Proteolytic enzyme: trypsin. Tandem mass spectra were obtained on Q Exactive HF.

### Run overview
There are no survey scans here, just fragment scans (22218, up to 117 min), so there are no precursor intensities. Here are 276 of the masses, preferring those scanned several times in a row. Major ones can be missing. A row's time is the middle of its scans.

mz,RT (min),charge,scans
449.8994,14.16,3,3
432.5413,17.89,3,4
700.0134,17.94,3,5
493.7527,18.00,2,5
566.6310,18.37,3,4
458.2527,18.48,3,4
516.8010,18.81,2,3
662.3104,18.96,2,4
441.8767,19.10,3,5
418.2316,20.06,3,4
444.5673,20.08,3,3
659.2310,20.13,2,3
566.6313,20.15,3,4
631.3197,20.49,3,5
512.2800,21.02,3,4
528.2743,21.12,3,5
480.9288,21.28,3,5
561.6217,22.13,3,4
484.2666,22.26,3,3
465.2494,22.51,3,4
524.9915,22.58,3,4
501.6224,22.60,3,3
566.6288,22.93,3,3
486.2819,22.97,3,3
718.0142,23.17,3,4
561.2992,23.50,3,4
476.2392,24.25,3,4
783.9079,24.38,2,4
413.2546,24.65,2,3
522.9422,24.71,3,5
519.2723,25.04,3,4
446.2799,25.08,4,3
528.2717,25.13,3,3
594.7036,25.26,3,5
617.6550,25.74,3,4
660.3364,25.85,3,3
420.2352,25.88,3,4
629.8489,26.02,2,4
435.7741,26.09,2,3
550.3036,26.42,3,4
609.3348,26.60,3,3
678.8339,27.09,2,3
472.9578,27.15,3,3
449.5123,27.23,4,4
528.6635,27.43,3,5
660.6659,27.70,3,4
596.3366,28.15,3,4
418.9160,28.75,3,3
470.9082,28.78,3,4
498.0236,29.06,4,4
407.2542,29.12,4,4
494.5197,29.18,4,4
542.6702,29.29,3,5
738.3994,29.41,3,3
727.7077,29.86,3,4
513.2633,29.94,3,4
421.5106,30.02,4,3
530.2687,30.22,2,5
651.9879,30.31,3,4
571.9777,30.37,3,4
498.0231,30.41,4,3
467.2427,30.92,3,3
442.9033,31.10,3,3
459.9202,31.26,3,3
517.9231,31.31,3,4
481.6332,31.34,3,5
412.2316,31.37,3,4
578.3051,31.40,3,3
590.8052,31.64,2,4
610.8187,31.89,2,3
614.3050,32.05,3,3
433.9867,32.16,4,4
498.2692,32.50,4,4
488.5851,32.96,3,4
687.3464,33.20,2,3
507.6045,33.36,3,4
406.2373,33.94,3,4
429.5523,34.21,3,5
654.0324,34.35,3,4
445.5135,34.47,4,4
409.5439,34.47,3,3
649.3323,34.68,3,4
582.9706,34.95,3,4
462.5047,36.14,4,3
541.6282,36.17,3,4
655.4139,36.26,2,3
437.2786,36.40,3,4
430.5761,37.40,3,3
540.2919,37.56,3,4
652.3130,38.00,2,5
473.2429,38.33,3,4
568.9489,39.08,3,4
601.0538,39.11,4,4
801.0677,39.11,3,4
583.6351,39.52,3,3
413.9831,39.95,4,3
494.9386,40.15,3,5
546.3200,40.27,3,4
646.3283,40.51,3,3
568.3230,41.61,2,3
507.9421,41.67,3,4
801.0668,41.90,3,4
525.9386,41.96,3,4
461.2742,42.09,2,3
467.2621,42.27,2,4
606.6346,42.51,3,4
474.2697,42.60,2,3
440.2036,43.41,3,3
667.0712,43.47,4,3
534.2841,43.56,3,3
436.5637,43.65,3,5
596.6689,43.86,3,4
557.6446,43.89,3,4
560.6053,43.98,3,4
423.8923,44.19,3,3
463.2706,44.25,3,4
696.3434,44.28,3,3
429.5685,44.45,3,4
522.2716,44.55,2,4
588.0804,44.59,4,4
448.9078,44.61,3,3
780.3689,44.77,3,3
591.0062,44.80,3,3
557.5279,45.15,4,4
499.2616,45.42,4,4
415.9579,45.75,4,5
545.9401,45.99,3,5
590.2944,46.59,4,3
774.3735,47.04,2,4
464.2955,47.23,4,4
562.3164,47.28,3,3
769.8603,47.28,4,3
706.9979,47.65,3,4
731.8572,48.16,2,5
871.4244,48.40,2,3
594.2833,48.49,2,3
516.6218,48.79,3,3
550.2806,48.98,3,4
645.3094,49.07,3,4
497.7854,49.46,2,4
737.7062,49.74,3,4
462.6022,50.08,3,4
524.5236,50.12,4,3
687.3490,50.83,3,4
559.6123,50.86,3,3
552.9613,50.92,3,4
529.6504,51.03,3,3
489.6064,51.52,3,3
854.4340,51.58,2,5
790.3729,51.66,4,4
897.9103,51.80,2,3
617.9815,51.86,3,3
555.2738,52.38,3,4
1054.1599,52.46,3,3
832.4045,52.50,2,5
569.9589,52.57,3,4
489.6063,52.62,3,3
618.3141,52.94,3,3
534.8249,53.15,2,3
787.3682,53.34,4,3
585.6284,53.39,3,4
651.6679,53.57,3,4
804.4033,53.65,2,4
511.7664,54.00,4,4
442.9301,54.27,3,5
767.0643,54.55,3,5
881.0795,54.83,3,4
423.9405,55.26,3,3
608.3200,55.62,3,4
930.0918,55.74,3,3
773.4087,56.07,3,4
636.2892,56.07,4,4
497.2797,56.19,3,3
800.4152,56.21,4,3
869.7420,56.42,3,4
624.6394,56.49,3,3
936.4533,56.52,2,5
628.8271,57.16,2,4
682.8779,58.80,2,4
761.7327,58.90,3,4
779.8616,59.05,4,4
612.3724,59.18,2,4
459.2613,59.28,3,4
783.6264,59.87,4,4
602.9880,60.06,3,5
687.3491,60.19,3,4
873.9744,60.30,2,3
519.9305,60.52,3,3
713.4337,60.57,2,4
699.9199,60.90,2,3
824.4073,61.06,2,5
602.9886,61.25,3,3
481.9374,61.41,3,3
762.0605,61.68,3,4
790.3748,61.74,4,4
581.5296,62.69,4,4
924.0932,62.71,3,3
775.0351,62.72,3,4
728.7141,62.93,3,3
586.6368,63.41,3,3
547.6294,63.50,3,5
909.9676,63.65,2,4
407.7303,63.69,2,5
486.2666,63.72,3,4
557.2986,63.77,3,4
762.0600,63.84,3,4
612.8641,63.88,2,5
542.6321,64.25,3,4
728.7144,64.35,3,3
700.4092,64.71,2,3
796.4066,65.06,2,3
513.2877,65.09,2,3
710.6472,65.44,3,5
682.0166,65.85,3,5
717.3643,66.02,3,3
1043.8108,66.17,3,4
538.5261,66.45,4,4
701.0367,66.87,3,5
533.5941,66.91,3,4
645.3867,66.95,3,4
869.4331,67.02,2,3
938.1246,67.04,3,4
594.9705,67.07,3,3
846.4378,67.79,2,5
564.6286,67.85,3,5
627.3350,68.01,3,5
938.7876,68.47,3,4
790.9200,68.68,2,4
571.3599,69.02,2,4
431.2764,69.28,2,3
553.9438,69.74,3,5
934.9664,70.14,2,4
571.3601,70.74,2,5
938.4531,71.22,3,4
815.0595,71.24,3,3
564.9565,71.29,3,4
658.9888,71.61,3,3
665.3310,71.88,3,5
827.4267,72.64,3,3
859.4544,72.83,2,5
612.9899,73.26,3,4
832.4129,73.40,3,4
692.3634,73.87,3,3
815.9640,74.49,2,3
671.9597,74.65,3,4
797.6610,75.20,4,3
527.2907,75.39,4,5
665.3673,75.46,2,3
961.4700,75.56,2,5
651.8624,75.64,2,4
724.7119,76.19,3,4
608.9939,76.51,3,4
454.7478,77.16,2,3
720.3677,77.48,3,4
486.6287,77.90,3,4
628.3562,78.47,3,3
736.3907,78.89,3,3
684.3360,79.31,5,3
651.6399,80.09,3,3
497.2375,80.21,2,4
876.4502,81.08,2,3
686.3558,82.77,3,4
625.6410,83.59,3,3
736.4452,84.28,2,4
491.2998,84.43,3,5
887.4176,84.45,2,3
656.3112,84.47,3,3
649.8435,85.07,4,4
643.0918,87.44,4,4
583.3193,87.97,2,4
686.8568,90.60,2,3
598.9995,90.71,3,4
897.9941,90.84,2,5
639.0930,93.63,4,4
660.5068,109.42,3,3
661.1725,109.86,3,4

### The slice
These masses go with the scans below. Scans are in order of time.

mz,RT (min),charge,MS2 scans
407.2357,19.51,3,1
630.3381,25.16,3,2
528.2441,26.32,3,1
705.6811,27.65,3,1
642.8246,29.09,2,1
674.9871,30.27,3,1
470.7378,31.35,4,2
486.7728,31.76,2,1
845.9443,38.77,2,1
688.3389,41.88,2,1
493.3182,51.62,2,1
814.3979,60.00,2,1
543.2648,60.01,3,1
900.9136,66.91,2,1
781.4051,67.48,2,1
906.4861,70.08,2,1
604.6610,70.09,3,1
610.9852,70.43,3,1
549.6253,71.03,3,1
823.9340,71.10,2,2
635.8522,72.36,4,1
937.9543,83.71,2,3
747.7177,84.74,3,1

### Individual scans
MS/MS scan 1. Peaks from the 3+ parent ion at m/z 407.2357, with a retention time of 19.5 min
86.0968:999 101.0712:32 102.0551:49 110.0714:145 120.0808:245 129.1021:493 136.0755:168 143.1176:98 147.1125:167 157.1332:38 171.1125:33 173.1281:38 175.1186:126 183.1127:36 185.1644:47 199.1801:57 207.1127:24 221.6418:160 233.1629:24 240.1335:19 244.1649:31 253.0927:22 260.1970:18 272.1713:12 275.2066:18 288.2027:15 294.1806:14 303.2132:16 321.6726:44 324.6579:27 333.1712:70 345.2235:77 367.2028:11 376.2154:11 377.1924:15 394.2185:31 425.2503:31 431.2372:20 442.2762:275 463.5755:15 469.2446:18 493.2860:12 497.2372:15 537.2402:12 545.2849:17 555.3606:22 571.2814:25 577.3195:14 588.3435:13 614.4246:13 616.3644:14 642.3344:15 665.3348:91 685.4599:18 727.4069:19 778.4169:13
Best candidate: KGHAVGDIPGVR(+14.02) (doubtful)
Ion assignments: imm L/I 86.10 | imm H 110.07 | int(AV-CO) 143.12 | int(AV) 171.11 | y4++ 221.64 | y2 288.20 | b7-NH3++ 324.66 | b7++ 333.17 | y3 345.22 | b4-NH3 377.19 | b4 394.22 | y4-NH3 425.25 | y4 442.28 | b5 493.29 | y5 555.36 | b7 665.33 | y7 727.41 | b8 778.42

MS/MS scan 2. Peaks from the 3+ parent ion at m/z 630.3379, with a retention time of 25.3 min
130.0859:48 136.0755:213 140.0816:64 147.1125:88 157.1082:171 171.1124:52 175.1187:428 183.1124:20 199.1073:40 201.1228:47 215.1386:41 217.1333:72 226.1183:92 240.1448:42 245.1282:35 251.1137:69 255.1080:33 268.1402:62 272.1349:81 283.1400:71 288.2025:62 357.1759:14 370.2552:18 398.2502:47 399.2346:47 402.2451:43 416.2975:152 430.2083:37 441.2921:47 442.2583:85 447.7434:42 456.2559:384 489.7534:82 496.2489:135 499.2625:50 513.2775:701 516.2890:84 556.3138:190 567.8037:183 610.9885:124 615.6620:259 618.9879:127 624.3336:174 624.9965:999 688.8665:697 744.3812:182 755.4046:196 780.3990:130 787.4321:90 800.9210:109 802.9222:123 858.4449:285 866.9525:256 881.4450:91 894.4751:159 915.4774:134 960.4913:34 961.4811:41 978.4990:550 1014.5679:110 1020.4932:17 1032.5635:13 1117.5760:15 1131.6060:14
Best candidate: no reliable match

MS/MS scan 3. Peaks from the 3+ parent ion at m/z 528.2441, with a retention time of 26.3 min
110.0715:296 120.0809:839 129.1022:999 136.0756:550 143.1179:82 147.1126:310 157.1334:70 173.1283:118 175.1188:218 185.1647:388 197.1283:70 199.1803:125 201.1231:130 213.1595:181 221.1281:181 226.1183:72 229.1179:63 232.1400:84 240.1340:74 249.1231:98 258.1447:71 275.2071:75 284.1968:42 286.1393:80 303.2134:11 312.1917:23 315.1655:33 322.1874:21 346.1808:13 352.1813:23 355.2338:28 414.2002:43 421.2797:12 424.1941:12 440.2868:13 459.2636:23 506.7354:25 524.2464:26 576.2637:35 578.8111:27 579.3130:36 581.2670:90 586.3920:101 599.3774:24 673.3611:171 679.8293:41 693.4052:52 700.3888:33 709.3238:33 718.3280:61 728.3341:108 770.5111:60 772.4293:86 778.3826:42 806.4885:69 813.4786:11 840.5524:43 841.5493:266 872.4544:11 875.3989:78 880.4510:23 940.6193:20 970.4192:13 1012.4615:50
Best candidate: FSAQHHFFGYEGR (confident)
Ion assignments: imm H 110.07 | imm F 120.08 | imm Y 136.08 | y1 175.12 | y2 232.14 | int(SAQH) 424.19 | y8++ 506.74 | y4 524.25 | y5 581.27 | y12-H2O++ 709.32 | y12++ 718.33 | y6 728.33 | y7 875.40 | y8 1012.46

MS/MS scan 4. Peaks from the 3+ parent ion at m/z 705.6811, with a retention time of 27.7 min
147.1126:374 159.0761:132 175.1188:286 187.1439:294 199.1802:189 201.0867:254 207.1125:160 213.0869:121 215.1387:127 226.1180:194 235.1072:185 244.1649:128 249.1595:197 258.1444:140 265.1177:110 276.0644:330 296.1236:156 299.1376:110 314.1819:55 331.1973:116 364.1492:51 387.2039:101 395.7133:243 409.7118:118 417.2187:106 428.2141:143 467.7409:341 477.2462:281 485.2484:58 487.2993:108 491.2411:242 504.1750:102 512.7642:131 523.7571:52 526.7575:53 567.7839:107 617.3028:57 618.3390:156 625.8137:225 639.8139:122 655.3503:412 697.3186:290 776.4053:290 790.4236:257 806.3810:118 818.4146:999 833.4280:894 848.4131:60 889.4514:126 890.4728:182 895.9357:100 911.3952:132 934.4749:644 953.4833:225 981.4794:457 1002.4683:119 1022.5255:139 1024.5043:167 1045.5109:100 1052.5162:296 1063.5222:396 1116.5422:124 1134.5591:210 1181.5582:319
Best candidate: GGDRVGLYYAETGASMRPSK (confident)
Ion assignments: y1 147.11 | int(TG) 159.08 | int(AE) 201.09 | int(YA-CO) 207.11 | int(YA) 235.11 | y3 331.20 | int(YAE) 364.15 | b8++ 409.71 | y8++ 417.22 | y9++ 467.74 | b5 485.25 | y4 487.30 | b9++ 491.24 | y10-NH3++ 523.76 | b10++ 526.76 | y11++ 567.78 | y5 618.34 | b7 655.35 | b14-NH3++ 697.32 | y7 776.41 | a8 790.42 | b8 818.41 | y8 833.43 | y9 934.47 | a9 953.48 | b9 981.48 | y10-H2O 1045.51 | b10 1052.52 | y10 1063.52 | y11-H2O 1116.54 | y11 1134.56 | b11 1181.56

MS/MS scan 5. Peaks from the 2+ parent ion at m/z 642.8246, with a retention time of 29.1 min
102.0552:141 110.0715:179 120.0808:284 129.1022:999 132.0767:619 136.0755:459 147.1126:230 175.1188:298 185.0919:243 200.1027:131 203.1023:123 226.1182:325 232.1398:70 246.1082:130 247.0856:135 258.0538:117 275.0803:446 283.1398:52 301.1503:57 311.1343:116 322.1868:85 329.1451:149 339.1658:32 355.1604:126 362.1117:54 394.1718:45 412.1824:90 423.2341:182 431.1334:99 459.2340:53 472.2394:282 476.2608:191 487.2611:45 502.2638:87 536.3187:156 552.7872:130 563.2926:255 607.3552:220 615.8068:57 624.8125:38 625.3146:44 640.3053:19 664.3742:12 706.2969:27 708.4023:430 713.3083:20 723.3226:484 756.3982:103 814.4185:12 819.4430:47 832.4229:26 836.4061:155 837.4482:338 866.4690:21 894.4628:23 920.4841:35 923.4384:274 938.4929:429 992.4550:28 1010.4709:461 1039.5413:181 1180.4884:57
Best candidate: SGTTTETALTFR (confident)
Ion assignments: imm E 102.06 | imm F 120.08 | y1 175.12 | b3 246.11 | y2 322.19 | b4-H2O 329.15 | y3 423.23 | y4 536.32 | y5 607.36 | y6 708.40 | y7 837.45 | y8-H2O 920.48 | y8 938.49 | y9 1039.54

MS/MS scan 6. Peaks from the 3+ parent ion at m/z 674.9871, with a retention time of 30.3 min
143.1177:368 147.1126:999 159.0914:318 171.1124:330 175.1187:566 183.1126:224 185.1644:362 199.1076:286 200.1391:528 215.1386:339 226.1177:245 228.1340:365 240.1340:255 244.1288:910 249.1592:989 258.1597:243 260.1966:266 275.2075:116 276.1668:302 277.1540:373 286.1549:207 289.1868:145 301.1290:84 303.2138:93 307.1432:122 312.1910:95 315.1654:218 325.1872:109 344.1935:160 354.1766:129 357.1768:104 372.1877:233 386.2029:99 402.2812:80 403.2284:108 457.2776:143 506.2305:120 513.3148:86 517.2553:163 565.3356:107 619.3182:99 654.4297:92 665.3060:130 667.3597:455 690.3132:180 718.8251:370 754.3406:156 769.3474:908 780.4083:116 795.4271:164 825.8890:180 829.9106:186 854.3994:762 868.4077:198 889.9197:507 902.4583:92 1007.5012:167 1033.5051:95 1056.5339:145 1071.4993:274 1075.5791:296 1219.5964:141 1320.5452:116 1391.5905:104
Best candidate: SGVAGITGGSSDMRDVENAAK via the M+1 peak (confident)
Ion assignments: y1 147.11 | y2-H2O 200.14 | b3-H2O 226.12 | int(GVA) 228.13 | b3 244.13 | y3 289.19 | b4 315.17 | a5 344.19 | b5-H2O 354.18 | b5 372.19 | y4-NH3 386.20 | y4 403.23 | y9++ 517.26 | y13++ 690.31 | y14++ 718.83 | y15++ 769.35 | y16++ 825.89 | y17++ 854.40 | y18++ 889.92 | y8 902.46 | y9 1033.51

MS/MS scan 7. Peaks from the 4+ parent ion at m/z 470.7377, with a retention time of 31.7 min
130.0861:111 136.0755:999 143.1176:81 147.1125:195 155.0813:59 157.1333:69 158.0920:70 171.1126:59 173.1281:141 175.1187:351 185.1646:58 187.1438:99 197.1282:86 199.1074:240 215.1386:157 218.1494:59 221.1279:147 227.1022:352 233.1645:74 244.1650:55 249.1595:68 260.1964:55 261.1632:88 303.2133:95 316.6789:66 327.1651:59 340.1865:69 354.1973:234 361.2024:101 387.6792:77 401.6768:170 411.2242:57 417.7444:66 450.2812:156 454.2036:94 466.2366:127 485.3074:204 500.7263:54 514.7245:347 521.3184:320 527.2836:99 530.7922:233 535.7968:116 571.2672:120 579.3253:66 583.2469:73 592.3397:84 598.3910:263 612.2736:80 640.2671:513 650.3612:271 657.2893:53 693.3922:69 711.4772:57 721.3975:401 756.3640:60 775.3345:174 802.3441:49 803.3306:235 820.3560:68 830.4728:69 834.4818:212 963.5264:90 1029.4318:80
Best candidate: QADREGYPEIAEAFKR (confident)
Ion assignments: imm Y 136.08 | y1-NH3 158.09 | y1 175.12 | int(PE-CO) 199.11 | int(PE) 227.10 | y4++ 261.16 | y2 303.21 | y5-H2O++ 316.68 | int(PEI) 340.19 | y9+++ 354.20 | y6++ 361.20 | b7-H2O++ 401.68 | int(PEIA) 411.22 | y7++ 417.74 | y3 450.28 | b4-NH3 454.20 | p-H2O++++ 466.24 | b9-H2O++ 514.72 | y4 521.32 | y9++ 530.79 | b10-H2O++ 571.27 | b5-NH3 583.25 | b6-NH3 640.27 | y5 650.36 | b6 657.29 | y6 721.40 | b7-H2O 802.34 | b7-NH3 803.33 | b7 820.36 | y7 834.48 | y8 963.53 | b9-NH3 1029.43

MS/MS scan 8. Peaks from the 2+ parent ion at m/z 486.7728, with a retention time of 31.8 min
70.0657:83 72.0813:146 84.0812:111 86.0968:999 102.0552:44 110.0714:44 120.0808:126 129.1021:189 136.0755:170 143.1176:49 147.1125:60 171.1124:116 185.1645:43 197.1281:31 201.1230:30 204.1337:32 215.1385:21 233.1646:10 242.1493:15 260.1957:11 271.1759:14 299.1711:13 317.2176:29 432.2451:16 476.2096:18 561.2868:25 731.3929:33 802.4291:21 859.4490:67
Best candidate: IGAGLEDLGK (confident)
Ion assignments: imm K-NH3 84.08 | imm L/I 86.10 | imm E 102.06 | y1-H2O 129.10 | a2 143.12 | y1 147.11 | b2 171.11 | y2 204.13 | b3 242.15 | a4 271.18 | b4 299.17 | y3 317.22 | y4 432.25 | y5 561.29 | y7 731.39 | y8 802.43 | y9 859.45

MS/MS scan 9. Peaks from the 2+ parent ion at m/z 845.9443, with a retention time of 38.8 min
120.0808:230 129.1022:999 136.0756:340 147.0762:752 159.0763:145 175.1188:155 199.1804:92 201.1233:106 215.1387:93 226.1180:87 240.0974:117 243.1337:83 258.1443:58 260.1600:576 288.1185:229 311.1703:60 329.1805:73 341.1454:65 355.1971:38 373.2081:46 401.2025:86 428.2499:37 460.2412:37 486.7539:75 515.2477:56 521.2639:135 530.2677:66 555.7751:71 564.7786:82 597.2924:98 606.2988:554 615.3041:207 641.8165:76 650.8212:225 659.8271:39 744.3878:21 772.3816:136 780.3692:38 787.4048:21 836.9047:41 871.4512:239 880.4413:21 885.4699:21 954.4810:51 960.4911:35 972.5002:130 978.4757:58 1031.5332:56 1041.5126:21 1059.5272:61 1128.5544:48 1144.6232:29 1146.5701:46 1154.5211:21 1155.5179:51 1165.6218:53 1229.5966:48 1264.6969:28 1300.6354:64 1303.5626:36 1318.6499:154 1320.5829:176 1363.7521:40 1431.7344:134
Best candidate: SAELNKEVTSSTALIQ (confident)
Ion assignments: y1 147.08 | b2 159.08 | int(VT) 201.12 | y2-NH3 243.13 | int(KE) 258.14 | y2 260.16 | b3 288.12 | a4 373.21 | b4 401.20 | b9++ 486.75 | b5 515.25 | b10-H2O++ 521.26 | b10++ 530.27 | b11-H2O++ 564.78 | b12-H2O++ 615.30 | b13-H2O++ 650.82 | b13++ 659.83 | a7 744.39 | b7 772.38 | b8 871.45 | b9-H2O 954.48 | b9 972.50 | y10-NH3 1031.53 | b10-H2O 1041.51 | b10 1059.53 | b11-H2O 1128.55 | b11 1146.57 | b12-H2O 1229.60 | b13-H2O 1300.64 | b13 1318.65 | b14 1431.73

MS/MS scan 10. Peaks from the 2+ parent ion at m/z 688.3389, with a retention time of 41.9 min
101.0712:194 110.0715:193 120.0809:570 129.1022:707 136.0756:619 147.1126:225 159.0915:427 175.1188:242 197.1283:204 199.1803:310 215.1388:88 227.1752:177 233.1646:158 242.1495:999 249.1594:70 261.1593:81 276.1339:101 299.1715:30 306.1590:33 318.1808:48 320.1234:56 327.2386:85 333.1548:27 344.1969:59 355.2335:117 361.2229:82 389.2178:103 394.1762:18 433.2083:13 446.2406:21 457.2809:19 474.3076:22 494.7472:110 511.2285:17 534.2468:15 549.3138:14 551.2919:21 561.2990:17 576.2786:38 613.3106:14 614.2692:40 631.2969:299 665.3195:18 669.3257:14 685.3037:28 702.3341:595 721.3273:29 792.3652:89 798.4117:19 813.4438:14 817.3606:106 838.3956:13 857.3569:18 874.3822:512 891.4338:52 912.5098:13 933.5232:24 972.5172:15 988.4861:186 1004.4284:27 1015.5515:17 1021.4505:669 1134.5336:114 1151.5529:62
Best candidate: GAIIFGDAPNNMR (fairly confident)
Ion assignments: a2 101.07 | imm F 120.08 | y1 175.12 | int(II-CO) 199.18 | int(II) 227.18 | int(IF-CO) 233.16 | b3 242.15 | int(IF) 261.16 | y2 306.16 | int(IFG) 318.18 | int(FGD) 320.12 | a4 327.24 | b4 355.23 | int(IFGD) 433.21 | y9++ 511.23 | y4 534.25 | y5-NH3 614.27 | y5 631.30 | y6-NH3 685.30 | y6 702.33 | y7 817.36 | y8-NH3 857.36 | y8 874.38 | y9-NH3 1004.43 | y9 1021.45 | y10 1134.53

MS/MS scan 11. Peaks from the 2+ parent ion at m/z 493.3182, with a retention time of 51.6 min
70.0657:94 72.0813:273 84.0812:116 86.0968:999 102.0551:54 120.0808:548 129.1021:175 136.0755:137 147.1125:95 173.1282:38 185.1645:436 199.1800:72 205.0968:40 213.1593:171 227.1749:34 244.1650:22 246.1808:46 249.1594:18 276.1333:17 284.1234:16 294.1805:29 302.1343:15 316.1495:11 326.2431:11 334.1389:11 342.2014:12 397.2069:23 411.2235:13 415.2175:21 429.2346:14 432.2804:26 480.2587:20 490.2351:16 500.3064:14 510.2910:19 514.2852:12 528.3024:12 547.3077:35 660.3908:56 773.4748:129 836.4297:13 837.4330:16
Best candidate: LVLLDSVVK (confident)
Ion assignments: imm V 72.08 | imm K-NH3 84.08 | imm L/I 86.10 | y1-H2O 129.10 | y1 147.11 | a2 185.16 | int(LL-CO) 199.18 | b2 213.16 | int(LL) 227.17 | y2 246.18 | int(DSV-H2O) 284.12 | int(DSV) 302.13 | int(LDS) 316.15 | b3 326.24 | int(LLD) 342.20 | int(LDSV) 415.22 | int(LLDS) 429.23 | y4 432.28 | y5 547.31 | y6 660.39 | y7 773.47

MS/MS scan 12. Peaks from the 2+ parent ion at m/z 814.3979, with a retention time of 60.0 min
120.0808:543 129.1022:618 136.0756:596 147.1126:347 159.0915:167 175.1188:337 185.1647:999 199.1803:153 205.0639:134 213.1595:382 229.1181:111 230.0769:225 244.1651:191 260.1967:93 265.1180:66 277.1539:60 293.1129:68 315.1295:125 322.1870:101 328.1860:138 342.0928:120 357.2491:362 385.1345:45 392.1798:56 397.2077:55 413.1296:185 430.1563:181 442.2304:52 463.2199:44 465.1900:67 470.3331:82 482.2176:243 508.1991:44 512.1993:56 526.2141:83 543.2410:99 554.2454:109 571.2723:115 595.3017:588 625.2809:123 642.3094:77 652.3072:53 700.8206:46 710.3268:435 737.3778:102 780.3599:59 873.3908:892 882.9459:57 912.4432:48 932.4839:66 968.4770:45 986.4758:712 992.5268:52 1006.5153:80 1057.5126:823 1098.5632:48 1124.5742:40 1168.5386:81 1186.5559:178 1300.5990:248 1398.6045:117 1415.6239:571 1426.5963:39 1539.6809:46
Best candidate: VLDNEALYDIC(+57.02)FR (confident)
Ion assignments: imm F 120.08 | imm Y 136.08 | y1 175.12 | a2 185.16 | b2 213.16 | int(LD) 229.12 | int(DN) 230.08 | int(LY) 277.15 | int(NEA) 315.13 | y2 322.19 | b3 328.19 | int(LYD) 392.18 | int(DNEA) 430.16 | b4 442.23 | int(ALYD) 463.22 | y3-NH3 465.19 | y3 482.22 | b5-NH3 554.25 | b5 571.27 | y4 595.30 | b6-NH3 625.28 | b6 642.31 | y5 710.33 | b7-H2O 737.38 | y6 873.39 | y7 986.48 | y8 1057.51 | y9-H2O 1168.54 | y9 1186.56 | y10 1300.60 | y11-NH3 1398.60 | y11 1415.62

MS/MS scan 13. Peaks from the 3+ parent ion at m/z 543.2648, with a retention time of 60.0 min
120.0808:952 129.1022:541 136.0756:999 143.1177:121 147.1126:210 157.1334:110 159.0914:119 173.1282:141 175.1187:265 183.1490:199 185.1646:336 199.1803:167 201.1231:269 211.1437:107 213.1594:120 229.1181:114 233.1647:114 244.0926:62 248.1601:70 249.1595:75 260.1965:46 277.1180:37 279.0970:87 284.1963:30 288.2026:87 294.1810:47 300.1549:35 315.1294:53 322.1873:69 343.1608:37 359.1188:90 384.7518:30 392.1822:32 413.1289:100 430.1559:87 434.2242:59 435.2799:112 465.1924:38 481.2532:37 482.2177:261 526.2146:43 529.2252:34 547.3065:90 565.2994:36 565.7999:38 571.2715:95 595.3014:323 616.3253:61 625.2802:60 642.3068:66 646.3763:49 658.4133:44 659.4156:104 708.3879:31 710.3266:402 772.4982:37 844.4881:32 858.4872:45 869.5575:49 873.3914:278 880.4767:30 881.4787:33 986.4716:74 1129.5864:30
Same neutral mass as scan 12, in a different charge state and at about the same time. Shared peaks include that scan's b6, y1, y2, y3, y4, y5, y6 and y7.
Best candidate: VLDNEALYDIC(+57.02)FR (confident)
Ion assignments: imm F 120.08 | imm Y 136.08 | y1 175.12 | a2 185.16 | int(LD-CO) 201.12 | b2 213.16 | int(LD) 229.12 | int(NE) 244.09 | int(YD) 279.10 | int(NEA) 315.13 | y2 322.19 | int(LDN) 343.16 | int(DNE) 359.12 | int(LYD) 392.18 | int(DNEA) 430.16 | y3-NH3 465.19 | y3 482.22 | b5 571.27 | y4 595.30 | b6-NH3 625.28 | b6 642.31 | y5 710.33 | y6 873.39 | y7 986.47

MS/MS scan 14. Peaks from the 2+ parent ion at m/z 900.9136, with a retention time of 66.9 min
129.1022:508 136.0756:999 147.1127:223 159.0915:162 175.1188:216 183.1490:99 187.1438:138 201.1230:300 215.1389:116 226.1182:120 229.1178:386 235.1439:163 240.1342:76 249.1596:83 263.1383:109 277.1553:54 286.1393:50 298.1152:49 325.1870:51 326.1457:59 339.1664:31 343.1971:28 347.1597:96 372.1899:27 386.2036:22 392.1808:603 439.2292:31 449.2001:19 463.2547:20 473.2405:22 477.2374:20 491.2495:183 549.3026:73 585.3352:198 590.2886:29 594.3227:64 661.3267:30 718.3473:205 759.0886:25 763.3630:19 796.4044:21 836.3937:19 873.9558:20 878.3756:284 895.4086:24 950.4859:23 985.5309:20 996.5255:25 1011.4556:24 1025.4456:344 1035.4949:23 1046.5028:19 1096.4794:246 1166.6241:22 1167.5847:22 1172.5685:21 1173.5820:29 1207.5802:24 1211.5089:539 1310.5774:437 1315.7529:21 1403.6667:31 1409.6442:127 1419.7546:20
Best candidate: N(+0.98)LYVVDAFC(+57.02)GANEATR (confident)
Ion assignments: imm Y 136.08 | y1 175.12 | a2 201.12 | b2 229.12 | int(YV-CO) 235.14 | int(LY-CO) 249.16 | int(YV) 263.14 | int(LY) 277.16 | int(VDA) 286.14 | b3 392.18 | a4 463.25 | b4-H2O 473.24 | int(YVVD) 477.24 | b4 491.25 | y5 590.29 | y6 661.33 | y7 718.35 | y8 878.38 | y9 1025.45 | y10 1096.48 | y11 1211.51 | y12 1310.58 | y13 1409.64

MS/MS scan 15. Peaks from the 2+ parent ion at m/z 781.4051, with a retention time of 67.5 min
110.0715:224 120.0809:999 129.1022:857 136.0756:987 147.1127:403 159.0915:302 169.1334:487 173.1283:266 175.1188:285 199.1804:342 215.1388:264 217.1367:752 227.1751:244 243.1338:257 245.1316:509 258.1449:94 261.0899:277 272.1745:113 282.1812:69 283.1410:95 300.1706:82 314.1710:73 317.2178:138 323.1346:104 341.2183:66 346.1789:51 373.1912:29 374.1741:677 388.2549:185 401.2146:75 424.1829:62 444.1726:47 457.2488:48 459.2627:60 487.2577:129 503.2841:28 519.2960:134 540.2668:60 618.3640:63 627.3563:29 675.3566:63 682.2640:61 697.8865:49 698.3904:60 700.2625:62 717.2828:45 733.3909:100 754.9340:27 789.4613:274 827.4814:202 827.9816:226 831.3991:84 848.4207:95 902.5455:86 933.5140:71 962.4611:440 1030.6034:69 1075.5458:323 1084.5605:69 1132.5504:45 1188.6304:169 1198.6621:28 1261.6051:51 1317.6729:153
Best candidate: IMELLNDDVMAAVK (confident)
Ion assignments: y1-H2O 129.10 | y1 147.11 | a2 217.14 | b2 245.13 | y3 317.22 | int(LLN) 341.22 | a3 346.18 | int(VMAA) 373.19 | b3 374.17 | y4 388.25 | int(NDDV) 444.17 | a4 459.26 | b4 487.26 | y5 519.30 | y6 618.36 | y7 733.39 | y8-NH3 831.40 | y8 848.42 | y9 962.46 | y10 1075.55 | y11 1188.63 | y12 1317.67

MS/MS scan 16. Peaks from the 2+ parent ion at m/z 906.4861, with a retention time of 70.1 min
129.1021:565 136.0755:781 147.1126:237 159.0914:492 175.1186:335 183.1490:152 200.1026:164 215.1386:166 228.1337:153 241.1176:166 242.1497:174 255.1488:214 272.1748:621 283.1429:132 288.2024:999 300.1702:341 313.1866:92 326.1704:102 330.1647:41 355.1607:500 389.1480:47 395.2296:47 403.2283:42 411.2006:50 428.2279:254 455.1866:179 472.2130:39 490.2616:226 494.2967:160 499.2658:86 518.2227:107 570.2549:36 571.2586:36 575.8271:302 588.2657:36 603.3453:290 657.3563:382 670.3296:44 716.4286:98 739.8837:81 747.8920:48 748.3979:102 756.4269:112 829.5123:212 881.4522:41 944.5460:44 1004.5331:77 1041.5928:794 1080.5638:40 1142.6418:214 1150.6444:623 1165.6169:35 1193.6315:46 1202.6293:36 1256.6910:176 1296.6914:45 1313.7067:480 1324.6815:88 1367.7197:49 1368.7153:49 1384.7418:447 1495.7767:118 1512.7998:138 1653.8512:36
Best candidate: WLQAGNTPDLIISDIR (confident)
Ion assignments: imm W 159.09 | y1 175.12 | int(QA) 200.10 | int(LQ) 242.15 | a2 272.17 | y2 288.20 | b2 300.17 | int(LQA) 313.19 | int(PDL) 326.17 | y3 403.23 | b3-NH3 411.20 | b3 428.23 | y4 490.26 | b4 499.27 | y5 603.35 | y12++ 657.36 | b6 670.33 | y6 716.43 | y14-H2O++ 747.89 | y7 829.51 | y8 944.55 | y9 1041.59 | y10 1142.64 | y11 1256.69 | y12 1313.71 | y13-NH3 1367.72 | y13-NH3 isotope 1368.72 | y13 1384.74 | y14-NH3 1495.78 | y14 1512.80

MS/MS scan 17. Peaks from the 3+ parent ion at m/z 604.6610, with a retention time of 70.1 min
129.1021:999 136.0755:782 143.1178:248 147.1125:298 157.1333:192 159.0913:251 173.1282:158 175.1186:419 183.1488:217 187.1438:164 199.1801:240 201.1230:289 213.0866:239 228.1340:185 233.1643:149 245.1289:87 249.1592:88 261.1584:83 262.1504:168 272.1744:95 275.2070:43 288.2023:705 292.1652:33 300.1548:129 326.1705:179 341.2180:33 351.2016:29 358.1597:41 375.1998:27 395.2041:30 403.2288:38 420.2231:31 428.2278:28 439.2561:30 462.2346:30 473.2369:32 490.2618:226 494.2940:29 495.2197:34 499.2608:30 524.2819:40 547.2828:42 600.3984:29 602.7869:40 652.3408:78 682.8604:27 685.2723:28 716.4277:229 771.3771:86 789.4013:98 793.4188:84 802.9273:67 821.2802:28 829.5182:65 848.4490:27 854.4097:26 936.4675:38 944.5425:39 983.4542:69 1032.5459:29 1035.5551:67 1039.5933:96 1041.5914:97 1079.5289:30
Same neutral mass as scan 16, in a different charge state and at about the same time. Shared peaks include scan 16's y1, y2, y3, y4, y6, y7, y8 and y9.
Best candidate: WLQAGNTPDLIISDIR (confident)
Ion assignments: imm W 159.09 | y1 175.12 | a2 272.17 | y2 288.20 | int(PDL) 326.17 | y3 403.23 | b3 428.23 | int(PDLI) 439.26 | y4-NH3 473.24 | y4 490.26 | b4 499.26 | y6 716.43 | b7 771.38 | y7 829.52 | y8 944.54 | b9 983.45 | y9 1041.59

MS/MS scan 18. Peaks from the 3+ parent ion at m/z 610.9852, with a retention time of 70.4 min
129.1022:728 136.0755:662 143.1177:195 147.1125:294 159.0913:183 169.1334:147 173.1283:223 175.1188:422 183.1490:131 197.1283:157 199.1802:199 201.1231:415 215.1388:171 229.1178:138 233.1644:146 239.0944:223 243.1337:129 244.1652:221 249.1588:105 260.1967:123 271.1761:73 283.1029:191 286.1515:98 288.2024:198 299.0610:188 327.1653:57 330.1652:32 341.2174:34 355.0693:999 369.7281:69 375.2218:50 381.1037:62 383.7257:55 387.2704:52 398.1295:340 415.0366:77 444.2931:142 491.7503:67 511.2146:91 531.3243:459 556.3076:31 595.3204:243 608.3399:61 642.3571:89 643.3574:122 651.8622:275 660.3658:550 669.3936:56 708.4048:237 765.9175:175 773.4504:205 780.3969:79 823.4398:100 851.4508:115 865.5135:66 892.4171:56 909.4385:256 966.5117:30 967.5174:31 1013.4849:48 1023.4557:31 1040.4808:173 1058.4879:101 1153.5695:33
Best candidate: EGNDLIREMIESGVIR (confident)
Ion assignments: y1 175.12 | int(DL-CO) 201.12 | int(IE-CO) 215.14 | int(DL) 229.12 | int(IE) 243.13 | y2-NH3 271.18 | b3-H2O 283.10 | int(RE) 286.15 | y2 288.20 | int(IES) 330.17 | y3 387.27 | b4-H2O 398.13 | y4 444.29 | b5-H2O 511.21 | y5 531.32 | y10++ 595.32 | y6-H2O 642.36 | y11++ 651.86 | y6 660.37 | y12++ 708.40 | y13++ 765.92 | y7 773.45 | b7-H2O 780.40 | y15++ 851.45 | b8-H2O 909.44 | b9-H2O 1040.48 | b9 1058.49 | b10-H2O 1153.57

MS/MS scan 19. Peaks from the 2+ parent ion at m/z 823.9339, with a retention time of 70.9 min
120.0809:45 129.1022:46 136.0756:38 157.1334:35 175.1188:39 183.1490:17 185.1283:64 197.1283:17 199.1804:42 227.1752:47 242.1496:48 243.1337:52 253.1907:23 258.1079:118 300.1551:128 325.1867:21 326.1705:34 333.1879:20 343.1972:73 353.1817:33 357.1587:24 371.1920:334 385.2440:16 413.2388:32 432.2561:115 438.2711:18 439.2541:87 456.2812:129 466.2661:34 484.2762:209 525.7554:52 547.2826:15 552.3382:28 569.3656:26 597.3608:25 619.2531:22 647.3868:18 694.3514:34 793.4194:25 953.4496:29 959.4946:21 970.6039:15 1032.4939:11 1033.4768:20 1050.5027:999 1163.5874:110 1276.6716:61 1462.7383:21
Best candidate: IAGELIPC(+57.02)VFDVSAR (confident)
Ion assignments: imm F 120.08 | a2 157.13 | y1 175.12 | b2 185.13 | int(LI-CO) 199.18 | int(LI) 227.18 | b3 242.15 | int(EL) 243.13 | int(AGE) 258.11 | int(GEL) 300.16 | y3 333.19 | a4 343.20 | b4-H2O 353.18 | int(PC(+57.02)V) 357.16 | b4 371.19 | int(GELI) 413.24 | y4 432.26 | a5 456.28 | b5-H2O 466.27 | b5 484.28 | y9++ 525.76 | y5 547.28 | a6 569.37 | b6 597.36 | int(PC(+57.02)VFD) 619.25 | y6 694.35 | y7 793.42 | y8 953.45 | y9-H2O 1032.49 | y9-NH3 1033.48 | y9 1050.50 | y10 1163.59 | y11 1276.67 | y13 1462.74

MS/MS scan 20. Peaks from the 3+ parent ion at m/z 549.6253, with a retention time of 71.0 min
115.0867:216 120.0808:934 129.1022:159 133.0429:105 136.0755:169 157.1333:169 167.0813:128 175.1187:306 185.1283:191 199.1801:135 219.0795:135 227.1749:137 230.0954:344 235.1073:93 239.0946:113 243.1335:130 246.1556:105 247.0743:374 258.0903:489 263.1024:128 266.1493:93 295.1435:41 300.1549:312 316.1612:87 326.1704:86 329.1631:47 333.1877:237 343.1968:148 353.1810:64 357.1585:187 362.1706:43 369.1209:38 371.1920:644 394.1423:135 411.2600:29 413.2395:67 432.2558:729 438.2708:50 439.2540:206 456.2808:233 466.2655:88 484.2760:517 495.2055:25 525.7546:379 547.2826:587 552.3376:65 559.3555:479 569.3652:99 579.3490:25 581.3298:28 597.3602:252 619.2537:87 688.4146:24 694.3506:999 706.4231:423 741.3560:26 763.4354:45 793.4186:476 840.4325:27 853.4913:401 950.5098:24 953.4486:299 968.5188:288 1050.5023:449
Same neutral mass as scan 19, in a different charge state and at about the same time. Shared peaks include that scan's y3, y4, y5, y6, y7, y8, y9 and y9++.
Best candidate: IAGELIPC(+57.02)VFDVSAR (confident)
Ion assignments: imm F 120.08 | imm C(cam) 133.04 | a2 157.13 | y1 175.12 | b2 185.13 | int(LI-CO) 199.18 | int(LI) 227.17 | int(PC(+57.02)-CO) 230.10 | int(FD-CO) 235.11 | int(EL) 243.13 | y2 246.16 | int(PC(+57.02)) 258.09 | int(FD) 263.10 | int(GEL) 300.15 | y3-NH3 316.16 | y3 333.19 | a4 343.20 | b4-H2O 353.18 | int(PC(+57.02)V) 357.16 | int(VFD) 362.17 | b4 371.19 | int(GELI) 413.24 | y4 432.26 | a5 456.28 | b5-H2O 466.27 | b5 484.28 | y9++ 525.75 | y5 547.28 | a6 569.37 | b6-H2O 579.35 | b6 597.36 | int(PC(+57.02)VFD) 619.25 | y6 694.35 | y7 793.42 | y8 953.45 | y9 1050.50

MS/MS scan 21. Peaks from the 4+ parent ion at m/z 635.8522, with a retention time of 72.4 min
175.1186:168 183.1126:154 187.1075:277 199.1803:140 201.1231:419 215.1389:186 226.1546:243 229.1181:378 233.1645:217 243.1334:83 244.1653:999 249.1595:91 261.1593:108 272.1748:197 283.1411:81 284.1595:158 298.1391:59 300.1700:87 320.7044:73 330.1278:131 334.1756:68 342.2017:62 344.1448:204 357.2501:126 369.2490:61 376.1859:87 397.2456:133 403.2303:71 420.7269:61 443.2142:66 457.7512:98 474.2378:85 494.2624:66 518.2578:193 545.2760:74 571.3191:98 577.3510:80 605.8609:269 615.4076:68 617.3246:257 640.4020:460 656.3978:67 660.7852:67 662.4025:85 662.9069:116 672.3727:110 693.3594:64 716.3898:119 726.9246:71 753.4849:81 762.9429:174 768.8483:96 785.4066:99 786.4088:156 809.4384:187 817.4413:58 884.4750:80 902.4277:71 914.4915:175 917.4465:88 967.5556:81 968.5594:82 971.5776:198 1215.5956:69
Best candidate: IDEVVKDM(+15.99)AAELGTGNKIPSVLPK (fairly confident)
Ion assignments: a2 201.12 | y2-H2O 226.15 | b2 229.12 | y2 244.17 | y5++ 272.17 | int(PSV) 284.16 | y6++ 320.70 | int(DEV) 344.14 | y3 357.25 | int(IPSV) 397.25 | int(DEVV) 443.21 | y11++ 577.35 | y12++ 605.86 | y6 640.40 | y13++ 662.40 | y13++ isotope 662.91 | y14++ 726.92 | y7 753.48

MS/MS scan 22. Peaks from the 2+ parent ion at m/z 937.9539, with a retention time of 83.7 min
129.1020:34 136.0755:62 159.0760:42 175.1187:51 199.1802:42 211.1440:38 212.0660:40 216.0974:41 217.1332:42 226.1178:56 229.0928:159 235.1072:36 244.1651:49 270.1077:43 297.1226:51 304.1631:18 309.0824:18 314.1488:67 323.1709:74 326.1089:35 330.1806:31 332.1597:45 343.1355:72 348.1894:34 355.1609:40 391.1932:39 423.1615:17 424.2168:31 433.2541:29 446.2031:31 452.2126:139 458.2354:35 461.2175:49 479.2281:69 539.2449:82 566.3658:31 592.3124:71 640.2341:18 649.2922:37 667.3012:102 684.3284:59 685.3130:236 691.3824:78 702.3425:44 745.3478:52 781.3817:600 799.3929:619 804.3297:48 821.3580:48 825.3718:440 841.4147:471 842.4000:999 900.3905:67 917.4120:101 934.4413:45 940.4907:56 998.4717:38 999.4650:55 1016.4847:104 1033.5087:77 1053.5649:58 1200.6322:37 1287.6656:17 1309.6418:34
Best candidate: NNNPFSFLVPPQESQ(+0.98)R (tentative) or NNNPFSFLVPPQESQR via the M+1 peak (doubtful) or NNNPFSFLVPPQESQR(+0.98) (doubtful)
Ion assignments (first sequence): y1 175.12 | b2-NH3 212.07 | b2 229.09 | y2 304.16 | int(PFS-H2O) 314.15 | int(PPQ) 323.17 | b3-NH3 326.11 | int(SFL-H2O) 330.18 | int(PFS) 332.16 | b3 343.14 | int(SFL) 348.19 | int(PQE) 355.16 | y3 391.19 | b4-NH3 423.16 | int(NPFS) 446.20 | int(PPQE) 452.21 | int(PFSF) 479.23 | int(PPQES) 539.24 | y10-H2O++ 592.31 | int(PFSFLV) 691.38 | y6 745.35 | b7-NH3 804.33 | b7 821.36 | y7-NH3 825.37 | y7 842.40 | b8-NH3 917.41 | b8 934.44 | b9-NH3 1016.48 | b9 1033.51

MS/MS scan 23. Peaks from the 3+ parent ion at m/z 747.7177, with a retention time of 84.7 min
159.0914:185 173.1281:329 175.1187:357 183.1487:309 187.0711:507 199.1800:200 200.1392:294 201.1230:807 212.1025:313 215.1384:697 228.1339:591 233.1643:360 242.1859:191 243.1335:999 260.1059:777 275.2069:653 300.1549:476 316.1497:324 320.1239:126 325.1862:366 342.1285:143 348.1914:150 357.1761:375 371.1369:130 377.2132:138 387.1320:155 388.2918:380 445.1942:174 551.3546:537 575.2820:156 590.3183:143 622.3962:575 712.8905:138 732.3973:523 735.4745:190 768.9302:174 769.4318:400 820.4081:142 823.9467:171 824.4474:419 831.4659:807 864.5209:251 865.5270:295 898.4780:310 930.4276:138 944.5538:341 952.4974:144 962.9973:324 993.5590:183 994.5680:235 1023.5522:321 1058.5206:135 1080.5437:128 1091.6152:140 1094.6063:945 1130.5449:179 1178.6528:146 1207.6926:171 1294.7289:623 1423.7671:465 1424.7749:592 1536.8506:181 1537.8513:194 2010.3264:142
Best candidate: SDLEMQIESLTEELAYLKK via the M+1 peak (leaning) or ADLEM(+15.99)QIESLTEELAYLKK via the M+1 peak (doubtful)
The evidence is split between these peptides.
Ion assignments (first sequence): y2 275.21 | b3 316.15 | int(LAY) 348.19 | y3 388.29 | b4 445.19 | y4 551.35 | y5 622.40 | y6 735.47 | y13++ 768.93 | y13++ isotope 769.43 | y14-H2O++ 823.95 | y14-NH3++ 824.45 | y7 864.52 | y7 isotope 865.53 | y15++ 898.48 | y16++ 963.00 | y8 993.56 | y8 isotope 994.57 | y9 1094.61 | y10 1207.69 | y11 1294.73 | y12 1423.77 | y12 isotope 1424.77 | y13 1536.85 | y13 isotope 1537.85

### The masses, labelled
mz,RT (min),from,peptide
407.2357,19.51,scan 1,KGHAVGDIPGVR(+14.02) (only a guess)
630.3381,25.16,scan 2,unlabelled
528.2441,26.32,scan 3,FSAQHHFFGYEGR
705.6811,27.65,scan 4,GGDRVGLYYAETGASMRPSK
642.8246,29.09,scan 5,SGTTTETALTFR
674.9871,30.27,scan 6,SGVAGITGGSSDMRDVENAAK via the M+1 peak
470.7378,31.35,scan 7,QADREGYPEIAEAFKR
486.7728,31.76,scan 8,IGAGLEDLGK
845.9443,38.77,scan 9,SAELNKEVTSSTALIQ
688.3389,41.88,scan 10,GAIIFGDAPNNMR
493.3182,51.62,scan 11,LVLLDSVVK
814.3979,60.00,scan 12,VLDNEALYDIC(+57.02)FR
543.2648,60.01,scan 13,VLDNEALYDIC(+57.02)FR
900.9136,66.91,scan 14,N(+0.98)LYVVDAFC(+57.02)GANEATR
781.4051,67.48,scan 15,IMELLNDDVMAAVK
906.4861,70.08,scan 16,WLQAGNTPDLIISDIR
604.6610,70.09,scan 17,WLQAGNTPDLIISDIR
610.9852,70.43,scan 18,EGNDLIREMIESGVIR
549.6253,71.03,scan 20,IAGELIPC(+57.02)VFDVSAR
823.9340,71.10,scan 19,IAGELIPC(+57.02)VFDVSAR
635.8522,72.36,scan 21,IDEVVKDM(+15.99)AAELGTGNKIPSVLPK
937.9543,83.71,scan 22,NNNPFSFLVPPQESQ(+0.98)R (modification uncertain)
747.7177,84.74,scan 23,SDLEMQIESLTEELAYLKK via the M+1 peak (uncertain)